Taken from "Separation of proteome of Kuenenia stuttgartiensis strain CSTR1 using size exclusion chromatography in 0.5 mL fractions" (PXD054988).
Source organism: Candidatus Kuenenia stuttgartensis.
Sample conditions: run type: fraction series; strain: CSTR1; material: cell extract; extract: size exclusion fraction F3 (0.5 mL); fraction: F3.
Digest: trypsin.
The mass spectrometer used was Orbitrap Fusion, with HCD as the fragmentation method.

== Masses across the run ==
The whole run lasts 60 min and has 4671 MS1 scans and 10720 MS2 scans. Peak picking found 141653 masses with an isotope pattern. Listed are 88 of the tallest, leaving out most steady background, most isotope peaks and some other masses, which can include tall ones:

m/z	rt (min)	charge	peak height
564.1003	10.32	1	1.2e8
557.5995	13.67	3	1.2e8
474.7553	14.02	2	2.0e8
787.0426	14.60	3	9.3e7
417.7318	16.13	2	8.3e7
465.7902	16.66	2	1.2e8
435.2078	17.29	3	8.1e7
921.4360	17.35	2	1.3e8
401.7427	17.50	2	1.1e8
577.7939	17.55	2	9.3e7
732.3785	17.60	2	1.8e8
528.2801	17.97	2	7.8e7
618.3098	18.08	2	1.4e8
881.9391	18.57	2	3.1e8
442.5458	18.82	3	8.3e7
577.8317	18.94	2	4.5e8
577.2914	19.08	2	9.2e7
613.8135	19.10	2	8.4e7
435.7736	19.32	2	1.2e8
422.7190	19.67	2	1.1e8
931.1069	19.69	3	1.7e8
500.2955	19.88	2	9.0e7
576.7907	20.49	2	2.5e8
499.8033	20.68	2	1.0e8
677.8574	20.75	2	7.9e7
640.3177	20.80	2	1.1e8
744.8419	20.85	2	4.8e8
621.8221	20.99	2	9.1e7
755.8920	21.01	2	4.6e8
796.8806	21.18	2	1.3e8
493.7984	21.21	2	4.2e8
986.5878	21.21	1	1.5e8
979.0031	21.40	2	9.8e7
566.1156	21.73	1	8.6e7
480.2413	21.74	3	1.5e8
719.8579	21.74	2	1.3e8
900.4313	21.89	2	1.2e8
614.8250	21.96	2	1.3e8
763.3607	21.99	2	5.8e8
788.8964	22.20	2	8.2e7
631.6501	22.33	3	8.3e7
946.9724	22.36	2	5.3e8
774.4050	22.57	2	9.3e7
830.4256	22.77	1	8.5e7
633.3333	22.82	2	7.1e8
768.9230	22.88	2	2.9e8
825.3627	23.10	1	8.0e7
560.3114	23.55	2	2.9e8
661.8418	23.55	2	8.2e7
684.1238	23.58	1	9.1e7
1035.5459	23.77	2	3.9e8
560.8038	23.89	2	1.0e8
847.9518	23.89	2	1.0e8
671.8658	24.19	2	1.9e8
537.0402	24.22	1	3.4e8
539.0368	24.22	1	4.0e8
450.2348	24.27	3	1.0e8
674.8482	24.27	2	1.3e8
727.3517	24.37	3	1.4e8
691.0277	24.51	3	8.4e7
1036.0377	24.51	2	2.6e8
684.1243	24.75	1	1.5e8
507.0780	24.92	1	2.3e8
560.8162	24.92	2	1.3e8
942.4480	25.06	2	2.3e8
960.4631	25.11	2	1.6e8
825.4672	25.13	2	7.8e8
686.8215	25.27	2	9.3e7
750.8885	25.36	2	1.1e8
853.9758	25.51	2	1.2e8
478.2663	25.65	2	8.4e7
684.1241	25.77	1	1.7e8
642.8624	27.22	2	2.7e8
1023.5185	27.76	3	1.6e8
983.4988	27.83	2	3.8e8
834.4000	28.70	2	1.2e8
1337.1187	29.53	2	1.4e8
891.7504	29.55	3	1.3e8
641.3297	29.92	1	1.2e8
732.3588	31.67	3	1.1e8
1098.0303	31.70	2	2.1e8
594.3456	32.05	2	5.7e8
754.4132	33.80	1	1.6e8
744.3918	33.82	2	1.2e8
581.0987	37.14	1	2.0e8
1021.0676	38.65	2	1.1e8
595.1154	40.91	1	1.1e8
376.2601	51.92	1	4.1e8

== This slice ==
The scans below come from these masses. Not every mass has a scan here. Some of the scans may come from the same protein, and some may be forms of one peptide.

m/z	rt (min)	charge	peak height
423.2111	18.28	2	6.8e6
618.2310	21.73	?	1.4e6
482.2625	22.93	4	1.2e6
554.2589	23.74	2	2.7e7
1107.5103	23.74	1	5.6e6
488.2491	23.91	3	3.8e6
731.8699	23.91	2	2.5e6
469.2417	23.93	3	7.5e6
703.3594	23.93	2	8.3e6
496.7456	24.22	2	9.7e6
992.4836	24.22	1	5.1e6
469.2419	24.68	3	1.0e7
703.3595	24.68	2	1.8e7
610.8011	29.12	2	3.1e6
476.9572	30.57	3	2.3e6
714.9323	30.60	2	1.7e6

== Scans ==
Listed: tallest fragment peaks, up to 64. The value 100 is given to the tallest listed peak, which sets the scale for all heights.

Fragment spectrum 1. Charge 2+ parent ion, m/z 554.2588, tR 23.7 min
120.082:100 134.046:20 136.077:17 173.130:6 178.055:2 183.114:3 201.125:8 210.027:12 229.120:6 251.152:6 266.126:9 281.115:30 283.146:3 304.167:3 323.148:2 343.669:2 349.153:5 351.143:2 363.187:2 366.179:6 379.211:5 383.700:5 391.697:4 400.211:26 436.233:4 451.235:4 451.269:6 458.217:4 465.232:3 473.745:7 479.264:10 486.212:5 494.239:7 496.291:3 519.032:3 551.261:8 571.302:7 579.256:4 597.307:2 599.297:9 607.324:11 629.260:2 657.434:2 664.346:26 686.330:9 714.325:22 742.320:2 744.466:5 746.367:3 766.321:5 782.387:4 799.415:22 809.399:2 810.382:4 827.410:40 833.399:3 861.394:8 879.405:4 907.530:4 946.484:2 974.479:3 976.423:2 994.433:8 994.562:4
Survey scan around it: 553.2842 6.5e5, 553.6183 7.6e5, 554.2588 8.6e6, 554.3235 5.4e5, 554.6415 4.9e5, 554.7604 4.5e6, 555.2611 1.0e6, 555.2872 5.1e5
Ranked matches:
* IDIHQGYFD: 99%
Ions assigned:
m/z 120.082: imm. F
m/z 134.046: y1
m/z 136.077: imm. Y
m/z 201.125: a2
m/z 229.120: b2
m/z 251.152: int IH
m/z 266.126: int HQ
m/z 281.115: y2
m/z 304.167: b5²⁺
m/z 323.148: int HQG
m/z 349.153: int QGY
m/z 366.179: int DIH
m/z 379.211: int IHQ
m/z 436.233: int IHQG
m/z 451.269: a4
m/z 479.264: b4
m/z 486.212: int HQGY
m/z 494.239: int DIHQ
m/z 607.324: b5
m/z 629.260: y5
m/z 664.346: b6
m/z 766.321: y6
m/z 799.415: a7
m/z 809.399: b7-H2O
m/z 810.382: b7-NH3
m/z 827.410: b7
m/z 861.394: y7-H2O
m/z 879.405: y7
m/z 946.484: a8
m/z 974.479: b8
m/z 976.423: y8-H2O
m/z 994.433: y8

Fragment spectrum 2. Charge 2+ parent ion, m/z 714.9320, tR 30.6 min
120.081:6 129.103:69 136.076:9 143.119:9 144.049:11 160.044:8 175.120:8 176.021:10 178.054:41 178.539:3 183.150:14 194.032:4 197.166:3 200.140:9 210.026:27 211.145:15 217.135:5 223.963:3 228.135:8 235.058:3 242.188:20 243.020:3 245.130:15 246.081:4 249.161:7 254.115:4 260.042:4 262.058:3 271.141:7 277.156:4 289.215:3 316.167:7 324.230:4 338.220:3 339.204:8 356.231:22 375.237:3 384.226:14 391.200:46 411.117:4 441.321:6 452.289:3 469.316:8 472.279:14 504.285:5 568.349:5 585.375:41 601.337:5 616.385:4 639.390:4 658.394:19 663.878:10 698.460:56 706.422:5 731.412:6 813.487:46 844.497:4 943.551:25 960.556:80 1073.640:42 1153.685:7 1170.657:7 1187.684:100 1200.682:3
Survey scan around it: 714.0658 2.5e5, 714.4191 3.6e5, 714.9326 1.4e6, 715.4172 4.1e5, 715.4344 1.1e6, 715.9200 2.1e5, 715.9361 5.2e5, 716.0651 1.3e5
Ranked matches:
* LKNLFDLPLTVR: 99%
Ions assigned:
m/z 120.081: imm. F
m/z 175.120: y1
m/z 183.150: int LP-CO
m/z 200.140: int NL-CO
m/z 211.145: int LP
m/z 228.135: int NL
m/z 242.188: b2
m/z 324.230: int LPL
m/z 338.220: b3-H2O
m/z 339.204: b3-NH3
m/z 356.231: b3
m/z 375.237: y3
m/z 441.321: a4
m/z 452.289: b4-NH3
m/z 469.316: b4
m/z 568.349: y5-NH3
m/z 585.375: y5
m/z 616.385: b5
m/z 658.394: y11²⁺
m/z 698.460: y6
m/z 706.422: precursor-NH3²⁺
m/z 731.412: b6
m/z 813.487: y7
m/z 844.497: b7
m/z 960.556: y8
m/z 1073.640: y9
m/z 1170.657: y10-NH3
m/z 1187.684: y10

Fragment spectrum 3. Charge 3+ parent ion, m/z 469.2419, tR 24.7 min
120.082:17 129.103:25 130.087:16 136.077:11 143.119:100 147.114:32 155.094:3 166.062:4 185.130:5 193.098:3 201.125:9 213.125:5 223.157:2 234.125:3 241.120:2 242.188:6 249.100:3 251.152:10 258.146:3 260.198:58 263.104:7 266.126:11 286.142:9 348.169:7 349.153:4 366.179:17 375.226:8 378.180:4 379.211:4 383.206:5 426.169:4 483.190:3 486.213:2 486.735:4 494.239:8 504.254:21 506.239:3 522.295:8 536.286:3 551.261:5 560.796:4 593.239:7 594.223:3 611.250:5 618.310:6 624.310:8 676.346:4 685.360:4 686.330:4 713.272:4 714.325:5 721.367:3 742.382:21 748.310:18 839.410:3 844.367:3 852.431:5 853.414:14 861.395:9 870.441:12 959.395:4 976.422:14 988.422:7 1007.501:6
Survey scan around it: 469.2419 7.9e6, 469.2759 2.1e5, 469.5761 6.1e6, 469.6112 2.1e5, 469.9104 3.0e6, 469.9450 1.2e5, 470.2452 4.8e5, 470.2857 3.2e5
Ranked matches:
* (cam)-IDIHQGYFDLK: 85%
Ions assigned:
m/z 120.082: imm. F
m/z 129.103: y1-H2O
m/z 130.087: y1-NH3
m/z 136.077: imm. Y
m/z 143.119: a1
m/z 147.114: y1
m/z 223.157: int IH-CO
m/z 242.188: y2-H2O
m/z 251.152: int IH
m/z 258.146: a2
m/z 260.198: y2
m/z 263.104: int FD
m/z 266.126: int HQ
m/z 286.142: b2
m/z 349.153: int QGY
m/z 366.179: int DIH
m/z 375.226: y3
m/z 379.211: int IHQ
m/z 426.169: int YFD
m/z 483.190: int GYFD
m/z 486.213: int HQGY
m/z 494.239: int DIHQ
m/z 504.254: y8²⁺
m/z 522.295: y4
m/z 536.286: b4
m/z 560.796: y9²⁺
m/z 618.310: y10²⁺
m/z 685.360: y5
m/z 721.367: b6
m/z 742.382: y6
m/z 852.431: y7-H2O
m/z 853.414: y7-NH3
m/z 870.441: y7
m/z 1007.501: y8

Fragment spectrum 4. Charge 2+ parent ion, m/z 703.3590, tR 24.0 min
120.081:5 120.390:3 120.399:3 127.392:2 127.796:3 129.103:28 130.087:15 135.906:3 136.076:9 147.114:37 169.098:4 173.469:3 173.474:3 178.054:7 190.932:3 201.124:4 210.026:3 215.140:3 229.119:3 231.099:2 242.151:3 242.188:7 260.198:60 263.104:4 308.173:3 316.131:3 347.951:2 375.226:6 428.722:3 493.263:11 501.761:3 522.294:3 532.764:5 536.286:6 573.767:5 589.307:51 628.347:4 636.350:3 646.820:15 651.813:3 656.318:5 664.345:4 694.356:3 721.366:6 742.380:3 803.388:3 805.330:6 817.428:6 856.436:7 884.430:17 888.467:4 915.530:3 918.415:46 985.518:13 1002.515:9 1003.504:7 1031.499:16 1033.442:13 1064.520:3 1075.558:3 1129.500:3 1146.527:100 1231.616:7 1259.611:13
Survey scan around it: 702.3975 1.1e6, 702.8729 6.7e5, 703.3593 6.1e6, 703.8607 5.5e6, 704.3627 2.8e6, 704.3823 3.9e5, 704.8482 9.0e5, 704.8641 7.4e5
The same neutral mass as scan 3, in a different charge state. A modification may sit on another residue here, which would move the fragments between the two sites. Recurring here: that scan's b4, b6, y1, y2, y3, y4 and y6.
Ranked matches:
* IDIH(cam)QGYFDLK: 90%
Ions assigned:
m/z 120.081: imm. F
m/z 129.103: y1-H2O
m/z 130.087: y1-NH3
m/z 136.076: imm. Y
m/z 147.114: y1
m/z 201.124: a2
m/z 229.119: b2
m/z 242.188: y2-H2O
m/z 260.198: y2
m/z 263.104: int FD
m/z 308.173: int IH(cam)
m/z 375.226: y3
m/z 522.294: y4
m/z 532.764: y8²⁺
m/z 536.286: b4
m/z 573.767: b9²⁺
m/z 589.307: y9²⁺
m/z 636.350: a5
m/z 646.820: y10²⁺
m/z 664.345: b5
m/z 694.356: precursor-H2O²⁺
m/z 721.366: b6
m/z 742.380: y6
m/z 856.436: a7
m/z 884.430: b7
m/z 1003.504: a8
m/z 1031.499: b8
m/z 1064.520: y8
m/z 1129.500: b9-NH3
m/z 1146.527: b9
m/z 1231.616: a10
m/z 1259.611: b10

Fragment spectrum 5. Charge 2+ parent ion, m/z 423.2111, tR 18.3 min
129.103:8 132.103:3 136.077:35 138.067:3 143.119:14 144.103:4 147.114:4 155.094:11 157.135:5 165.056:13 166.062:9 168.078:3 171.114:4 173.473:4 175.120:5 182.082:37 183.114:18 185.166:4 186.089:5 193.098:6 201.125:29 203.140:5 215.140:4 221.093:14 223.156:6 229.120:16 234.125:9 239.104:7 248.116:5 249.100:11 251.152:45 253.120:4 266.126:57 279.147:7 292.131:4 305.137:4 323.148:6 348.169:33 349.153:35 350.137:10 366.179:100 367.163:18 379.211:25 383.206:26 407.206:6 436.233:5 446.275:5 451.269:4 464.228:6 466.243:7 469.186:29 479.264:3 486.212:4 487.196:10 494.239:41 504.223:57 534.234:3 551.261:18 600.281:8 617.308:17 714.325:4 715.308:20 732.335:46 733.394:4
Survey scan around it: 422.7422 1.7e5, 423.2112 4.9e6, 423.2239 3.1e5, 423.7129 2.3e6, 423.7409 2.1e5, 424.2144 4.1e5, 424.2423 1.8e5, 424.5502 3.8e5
Against scan 1, the neutral mass is about 262.10 Da lighter. Shared peaks include scan 1's b2 and b4. Shifted by that mass: scan 1's y5 to 367.163 (y3 here), y6 to 504.223 (y4 here), y7 to 617.308 (y5 here), y8 to 732.335 (y6 here).
Ranked matches:
* IDIHQGY: 99%
Ions assigned:
m/z 136.077: imm. Y
m/z 182.082: y1
m/z 201.125: a2
m/z 221.093: y2-H2O
m/z 229.120: b2
m/z 239.104: y2
m/z 323.148: int HQG
m/z 349.153: y3-H2O
m/z 350.137: y3-NH3
m/z 366.179: int DIH
m/z 367.163: y3
m/z 379.211: int IHQ
m/z 436.233: int IHQG
m/z 451.269: a4
m/z 479.264: b4
m/z 486.212: y4-H2O
m/z 487.196: y4-NH3
m/z 494.239: int DIHQ
m/z 504.223: y4
m/z 600.281: y5-NH3
m/z 617.308: y5
m/z 714.325: y6-H2O
m/z 715.308: y6-NH3
m/z 732.335: y6

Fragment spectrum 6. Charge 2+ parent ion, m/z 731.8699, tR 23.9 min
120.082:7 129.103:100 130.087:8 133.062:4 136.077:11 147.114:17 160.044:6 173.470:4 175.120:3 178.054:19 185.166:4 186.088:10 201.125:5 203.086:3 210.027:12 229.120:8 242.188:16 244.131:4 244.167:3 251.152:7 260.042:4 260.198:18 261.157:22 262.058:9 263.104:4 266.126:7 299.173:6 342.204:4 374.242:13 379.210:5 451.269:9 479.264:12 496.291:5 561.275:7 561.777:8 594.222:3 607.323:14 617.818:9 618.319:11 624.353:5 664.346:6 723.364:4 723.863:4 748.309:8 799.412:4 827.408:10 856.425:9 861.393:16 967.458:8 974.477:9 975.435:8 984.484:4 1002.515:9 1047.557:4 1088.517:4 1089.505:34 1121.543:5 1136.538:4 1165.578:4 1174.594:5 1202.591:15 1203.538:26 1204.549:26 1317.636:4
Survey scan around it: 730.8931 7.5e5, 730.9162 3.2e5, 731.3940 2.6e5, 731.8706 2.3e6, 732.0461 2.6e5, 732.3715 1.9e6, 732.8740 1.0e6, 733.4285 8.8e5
Relative to scan 4, this peptide measures about 57.02 Da heavier. The peaks in common include scan 4's b2. Moved by the same mass, divided by the ion's charge: that scan's y8 to 1121.543 (y9 here), y8²⁺ to 561.275 (y9²⁺ here), y9²⁺ to 617.818 (y10²⁺ here).
Ranked matches:
* IDIHQGYFDLKN: 99%
Ions assigned:
m/z 120.082: imm. F
m/z 133.062: y1
m/z 136.077: imm. Y
m/z 201.125: a2
m/z 229.120: b2
m/z 244.131: y2-NH3
m/z 261.157: y2
m/z 342.204: b3
m/z 374.242: y3
m/z 379.210: int IHQ
m/z 451.269: a4
m/z 479.264: b4
m/z 561.275: y9²⁺
m/z 561.777: y9²⁺ M+1
m/z 607.323: b5
m/z 617.818: y10²⁺
m/z 618.319: y10²⁺ M+1
m/z 664.346: b6
m/z 723.364: precursor-NH3²⁺
m/z 723.863: precursor-NH3²⁺ M+1
m/z 799.412: a7
m/z 827.408: b7
m/z 856.425: y7
m/z 967.458: y8-NH3
m/z 974.477: b8
m/z 984.484: y8
m/z 1089.505: b9
m/z 1121.543: y9
m/z 1174.594: a10
m/z 1202.591: b10

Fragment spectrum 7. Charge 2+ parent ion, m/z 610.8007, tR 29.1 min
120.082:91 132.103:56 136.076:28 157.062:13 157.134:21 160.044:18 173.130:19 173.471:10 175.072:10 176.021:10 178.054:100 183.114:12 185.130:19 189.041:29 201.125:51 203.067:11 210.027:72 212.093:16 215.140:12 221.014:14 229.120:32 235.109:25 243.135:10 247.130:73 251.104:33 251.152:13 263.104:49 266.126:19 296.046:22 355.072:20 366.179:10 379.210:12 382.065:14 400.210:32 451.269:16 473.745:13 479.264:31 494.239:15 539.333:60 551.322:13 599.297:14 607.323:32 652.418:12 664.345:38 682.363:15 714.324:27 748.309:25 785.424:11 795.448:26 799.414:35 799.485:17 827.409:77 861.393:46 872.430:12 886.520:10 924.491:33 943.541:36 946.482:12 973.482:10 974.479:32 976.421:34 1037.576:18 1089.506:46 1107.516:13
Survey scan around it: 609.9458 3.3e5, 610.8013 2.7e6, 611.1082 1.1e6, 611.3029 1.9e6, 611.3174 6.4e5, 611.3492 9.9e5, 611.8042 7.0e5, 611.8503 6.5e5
Compared with scan 1, this peptide measures about 113.08 Da heavier. Shared peaks include that scan's b2, b4, b5, b6, b7 and b8. Shifted by that mass: scan 1's y1 to 247.130 (y2 here), y8 to 1107.516 (y9 here).
Ranked matches:
* IDIHQGYFDL: 99%
Ions assigned:
m/z 120.082: imm. F
m/z 132.103: y1
m/z 136.076: imm. Y
m/z 201.125: a2
m/z 229.120: b2
m/z 247.130: y2
m/z 366.179: int DIH
m/z 379.210: int IHQ
m/z 451.269: a4
m/z 479.264: b4
m/z 494.239: int DIHQ
m/z 607.323: b5
m/z 664.345: b6
m/z 799.414: a7
m/z 827.409: b7
m/z 861.393: y7-H2O
m/z 946.482: a8
m/z 974.479: b8
m/z 1089.506: b9
m/z 1107.516: y9

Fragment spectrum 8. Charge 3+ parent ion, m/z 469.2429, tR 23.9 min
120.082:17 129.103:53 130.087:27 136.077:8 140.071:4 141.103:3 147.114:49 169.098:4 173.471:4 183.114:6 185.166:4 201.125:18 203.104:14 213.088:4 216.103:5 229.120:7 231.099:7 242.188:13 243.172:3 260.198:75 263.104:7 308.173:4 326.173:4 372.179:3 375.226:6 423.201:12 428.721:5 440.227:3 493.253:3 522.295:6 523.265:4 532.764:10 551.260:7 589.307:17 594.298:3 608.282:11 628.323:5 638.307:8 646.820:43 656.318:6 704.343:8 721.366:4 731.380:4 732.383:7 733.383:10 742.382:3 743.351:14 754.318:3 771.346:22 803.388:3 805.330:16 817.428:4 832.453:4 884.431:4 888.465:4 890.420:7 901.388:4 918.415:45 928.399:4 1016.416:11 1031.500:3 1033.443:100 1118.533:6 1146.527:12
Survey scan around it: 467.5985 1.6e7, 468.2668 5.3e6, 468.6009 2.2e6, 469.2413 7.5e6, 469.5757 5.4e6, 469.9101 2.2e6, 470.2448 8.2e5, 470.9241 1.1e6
Same precursor as scan 3. A modification may sit on another residue here, which would move the fragments between the two sites. Recurring here: scan 3's b6, y1, y2, y3, y4 and y6.
Ranked matches:
* IDIH(cam)QGYFDLK: 70%
Ions assigned:
m/z 120.082: imm. F
m/z 129.103: y1-H2O
m/z 130.087: y1-NH3
m/z 136.077: imm. Y
m/z 147.114: y1
m/z 201.125: a2
m/z 229.120: b2
m/z 242.188: y2-H2O
m/z 243.172: y2-NH3
m/z 260.198: y2
m/z 263.104: int FD
m/z 308.173: int IH(cam)
m/z 375.226: y3
m/z 423.201: int DIH(cam)
m/z 493.253: int IH(cam)QG
m/z 522.295: y4
m/z 532.764: y8²⁺
m/z 551.260: int DIH(cam)Q
m/z 589.307: y9²⁺
m/z 638.307: y10-NH3²⁺
m/z 646.820: y10²⁺
m/z 704.343: b6-NH3
m/z 721.366: b6
m/z 742.382: y6
m/z 884.431: b7
m/z 1031.500: b8
m/z 1118.533: a9
m/z 1146.527: b9

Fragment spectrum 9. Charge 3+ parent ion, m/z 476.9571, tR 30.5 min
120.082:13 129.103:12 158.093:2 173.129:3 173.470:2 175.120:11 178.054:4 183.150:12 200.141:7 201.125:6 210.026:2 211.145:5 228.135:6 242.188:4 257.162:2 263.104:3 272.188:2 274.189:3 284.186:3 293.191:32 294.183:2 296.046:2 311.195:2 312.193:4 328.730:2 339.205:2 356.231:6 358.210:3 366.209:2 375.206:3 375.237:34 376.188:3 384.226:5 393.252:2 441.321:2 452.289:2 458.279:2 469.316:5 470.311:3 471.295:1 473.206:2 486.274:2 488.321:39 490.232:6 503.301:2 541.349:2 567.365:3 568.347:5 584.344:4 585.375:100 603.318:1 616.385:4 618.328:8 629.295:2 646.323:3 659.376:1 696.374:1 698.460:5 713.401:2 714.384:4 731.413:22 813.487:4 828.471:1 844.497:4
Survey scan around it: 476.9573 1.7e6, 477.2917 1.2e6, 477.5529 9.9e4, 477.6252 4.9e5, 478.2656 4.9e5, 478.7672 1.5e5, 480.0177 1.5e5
The same neutral mass as scan 2, in a different charge state and at about the same time. The peaks in common include that scan's b5, b6, b7, y1, y3, y5, y6 and y7.
Ranked matches:
* LKNLFDLPLTVR: 95%
Ions assigned:
m/z 120.082: imm. F
m/z 158.093: y1-NH3
m/z 173.129: int TV-CO
m/z 175.120: y1
m/z 183.150: int LP-CO
m/z 200.141: int NL-CO
m/z 201.125: int TV
m/z 211.145: int LP
m/z 228.135: int NL
m/z 242.188: b2
m/z 257.162: y2-NH3
m/z 263.104: int FD
m/z 274.189: y2
m/z 284.186: y5-H2O²⁺
m/z 293.191: y5²⁺
m/z 294.183: int PLT-H2O
m/z 312.193: int PLT
m/z 339.205: b3-NH3
m/z 356.231: b3
m/z 358.210: y3-NH3
m/z 366.209: b6²⁺
m/z 375.206: int NLF
m/z 375.237: y3
m/z 376.188: int LFD
m/z 441.321: a4
m/z 452.289: b4-NH3
m/z 469.316: b4
m/z 470.311: y4-H2O
m/z 471.295: y4-NH3
m/z 488.321: y4
m/z 490.232: int NLFD
m/z 503.301: int KNLF
m/z 567.365: y5-H2O
m/z 568.347: y5-NH3
m/z 585.375: y5
m/z 616.385: b5
m/z 698.460: y6
m/z 713.401: b6-H2O
m/z 714.384: b6-NH3
m/z 731.413: b6
m/z 813.487: y7
m/z 844.497: b7

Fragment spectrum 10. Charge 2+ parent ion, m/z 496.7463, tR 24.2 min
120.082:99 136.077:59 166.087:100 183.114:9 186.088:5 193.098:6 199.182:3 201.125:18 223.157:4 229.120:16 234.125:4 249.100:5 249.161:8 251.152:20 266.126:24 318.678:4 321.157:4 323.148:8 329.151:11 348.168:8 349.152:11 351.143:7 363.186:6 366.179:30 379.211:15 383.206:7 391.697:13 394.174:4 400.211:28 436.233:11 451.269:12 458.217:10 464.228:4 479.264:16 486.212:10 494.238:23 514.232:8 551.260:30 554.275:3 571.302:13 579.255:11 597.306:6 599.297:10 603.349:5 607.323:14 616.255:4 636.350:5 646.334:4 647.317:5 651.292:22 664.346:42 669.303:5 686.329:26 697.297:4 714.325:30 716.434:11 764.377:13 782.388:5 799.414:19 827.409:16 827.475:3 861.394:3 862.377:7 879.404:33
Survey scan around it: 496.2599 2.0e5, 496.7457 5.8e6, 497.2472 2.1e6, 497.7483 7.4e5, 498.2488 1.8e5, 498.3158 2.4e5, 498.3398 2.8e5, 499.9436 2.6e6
Against scan 1, this peptide measures about 115.02 Da lighter. Shared peaks include that scan's b2, b4, b5, b6 and b7. Shifted by that mass: that scan's y2 to 166.087 (y1 here), y5 to 514.232 (y4 here), y6 to 651.292 (y5 here), y7 to 764.377 (y6 here), y8 to 879.404 (y7 here).
Ranked matches:
* IDIHQGYF: 99%
Ions assigned:
m/z 120.082: imm. F
m/z 136.077: imm. Y
m/z 166.087: y1
m/z 186.088: int QG
m/z 201.125: a2
m/z 223.157: int IH-CO
m/z 229.120: b2
m/z 251.152: int IH
m/z 266.126: int HQ
m/z 323.148: int HQG
m/z 329.151: y2
m/z 349.152: int QGY
m/z 366.179: int DIH
m/z 379.211: int IHQ
m/z 436.233: int IHQG
m/z 451.269: a4
m/z 479.264: b4
m/z 486.212: int HQGY
m/z 494.238: int DIHQ
m/z 514.232: y4
m/z 607.323: b5
m/z 636.350: a6
m/z 646.334: b6-H2O
m/z 647.317: b6-NH3
m/z 651.292: y5
m/z 664.346: b6
m/z 764.377: y6
m/z 799.414: a7
m/z 827.409: b7
m/z 861.394: y7-H2O
m/z 862.377: y7-NH3
m/z 879.404: y7

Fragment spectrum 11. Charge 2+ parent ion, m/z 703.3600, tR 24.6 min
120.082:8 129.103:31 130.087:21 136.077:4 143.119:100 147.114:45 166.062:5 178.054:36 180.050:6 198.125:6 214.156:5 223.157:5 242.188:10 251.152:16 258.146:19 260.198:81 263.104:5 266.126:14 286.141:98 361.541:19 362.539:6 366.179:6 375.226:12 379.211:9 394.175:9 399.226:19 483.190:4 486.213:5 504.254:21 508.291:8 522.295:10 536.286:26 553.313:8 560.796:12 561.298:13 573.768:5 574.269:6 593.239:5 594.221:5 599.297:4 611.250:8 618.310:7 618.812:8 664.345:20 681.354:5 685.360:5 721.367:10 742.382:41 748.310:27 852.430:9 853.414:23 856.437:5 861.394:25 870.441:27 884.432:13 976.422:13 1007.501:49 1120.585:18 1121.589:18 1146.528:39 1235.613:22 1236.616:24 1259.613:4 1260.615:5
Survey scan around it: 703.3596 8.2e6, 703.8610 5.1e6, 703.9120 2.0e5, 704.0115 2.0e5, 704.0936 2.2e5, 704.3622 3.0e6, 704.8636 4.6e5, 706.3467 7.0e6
Same neutral mass as scan 3, at another charge and at about the same time. Shared peaks include scan 3's y4, y5, y6, y7, y8, y8²⁺, y9²⁺ and y10²⁺.
Ranked matches:
* (cam)-IDIHQGYFDLK: 85%
Ions assigned:
m/z 120.082: imm. F
m/z 129.103: y1-H2O
m/z 130.087: y1-NH3
m/z 136.077: imm. Y
m/z 143.119: a1
m/z 147.114: y1
m/z 223.157: int IH-CO
m/z 242.188: y2-H2O
m/z 251.152: int IH
m/z 258.146: a2
m/z 260.198: y2
m/z 263.104: int FD
m/z 266.126: int HQ
m/z 286.141: b2
m/z 366.179: int DIH
m/z 375.226: y3
m/z 379.211: int IHQ
m/z 399.226: b3
m/z 483.190: int GYFD
m/z 486.213: int HQGY
m/z 504.254: y8²⁺
m/z 508.291: a4
m/z 522.295: y4
m/z 536.286: b4
m/z 560.796: y9²⁺
m/z 561.298: y9²⁺ M+1
m/z 573.768: b9²⁺
m/z 574.269: b9²⁺ M+1
m/z 618.310: y10²⁺
m/z 618.812: y10²⁺ M+1
m/z 664.345: b5
m/z 685.360: y5
m/z 721.367: b6
m/z 742.382: y6
m/z 852.430: y7-H2O
m/z 853.414: y7-NH3
m/z 856.437: a7
m/z 870.441: y7
m/z 884.432: b7
m/z 1007.501: y8
m/z 1120.585: y9
m/z 1121.589: y9 M+1
m/z 1146.528: b9
m/z 1235.613: y10
m/z 1236.616: y10 M+1
m/z 1259.613: b10
m/z 1260.615: b10 M+1

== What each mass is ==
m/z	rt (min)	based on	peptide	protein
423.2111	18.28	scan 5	IDIHQGY	Cation-specific pore-forming outer membrane protein (OMP) (A0A6G7GL03)
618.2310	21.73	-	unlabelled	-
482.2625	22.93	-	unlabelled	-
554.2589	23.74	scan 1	IDIHQGYFD	Cation-specific pore-forming outer membrane protein (OMP) (A0A6G7GL03)
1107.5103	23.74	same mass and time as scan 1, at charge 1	IDIHQGYFD	Cation-specific pore-forming outer membrane protein (OMP) (A0A6G7GL03)
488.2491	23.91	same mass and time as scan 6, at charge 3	IDIHQGYFDLKN	Cation-specific pore-forming outer membrane protein (OMP) (A0A6G7GL03)
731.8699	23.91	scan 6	IDIHQGYFDLKN	Cation-specific pore-forming outer membrane protein (OMP) (A0A6G7GL03)
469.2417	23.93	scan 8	IDIH(cam)QGYFDLK (uncertain)	Cation-specific pore-forming outer membrane protein (OMP) (A0A6G7GL03), if the peptide is right
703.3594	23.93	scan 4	IDIH(cam)QGYFDLK	Cation-specific pore-forming outer membrane protein (OMP) (A0A6G7GL03)
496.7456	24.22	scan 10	IDIHQGYF	Cation-specific pore-forming outer membrane protein (OMP) (A0A6G7GL03)
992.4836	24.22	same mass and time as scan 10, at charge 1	IDIHQGYF	Cation-specific pore-forming outer membrane protein (OMP) (A0A6G7GL03)
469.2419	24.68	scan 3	(cam)-IDIHQGYFDLK	Cation-specific pore-forming outer membrane protein (OMP) (A0A6G7GL03)
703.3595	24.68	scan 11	(cam)-IDIHQGYFDLK	Cation-specific pore-forming outer membrane protein (OMP) (A0A6G7GL03)
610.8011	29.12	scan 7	IDIHQGYFDL	Cation-specific pore-forming outer membrane protein (OMP) (A0A6G7GL03)
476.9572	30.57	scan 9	LKNLFDLPLTVR	Cation-specific pore-forming outer membrane protein (OMP) (A0A6G7GL03)
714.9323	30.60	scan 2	LKNLFDLPLTVR	Cation-specific pore-forming outer membrane protein (OMP) (A0A6G7GL03)

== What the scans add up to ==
- Scans 1, 2, 3, 4, 5, 6, 7, 9, 10 and 11: 7 peptides of Cation-specific pore-forming outer membrane protein (OMP) (KsCSTR_06200, A0A6G7GL03, Kuenenia stuttgartiensis). These scans cover residues 216-236 of its 556 residues. Scan 8 may belong here too.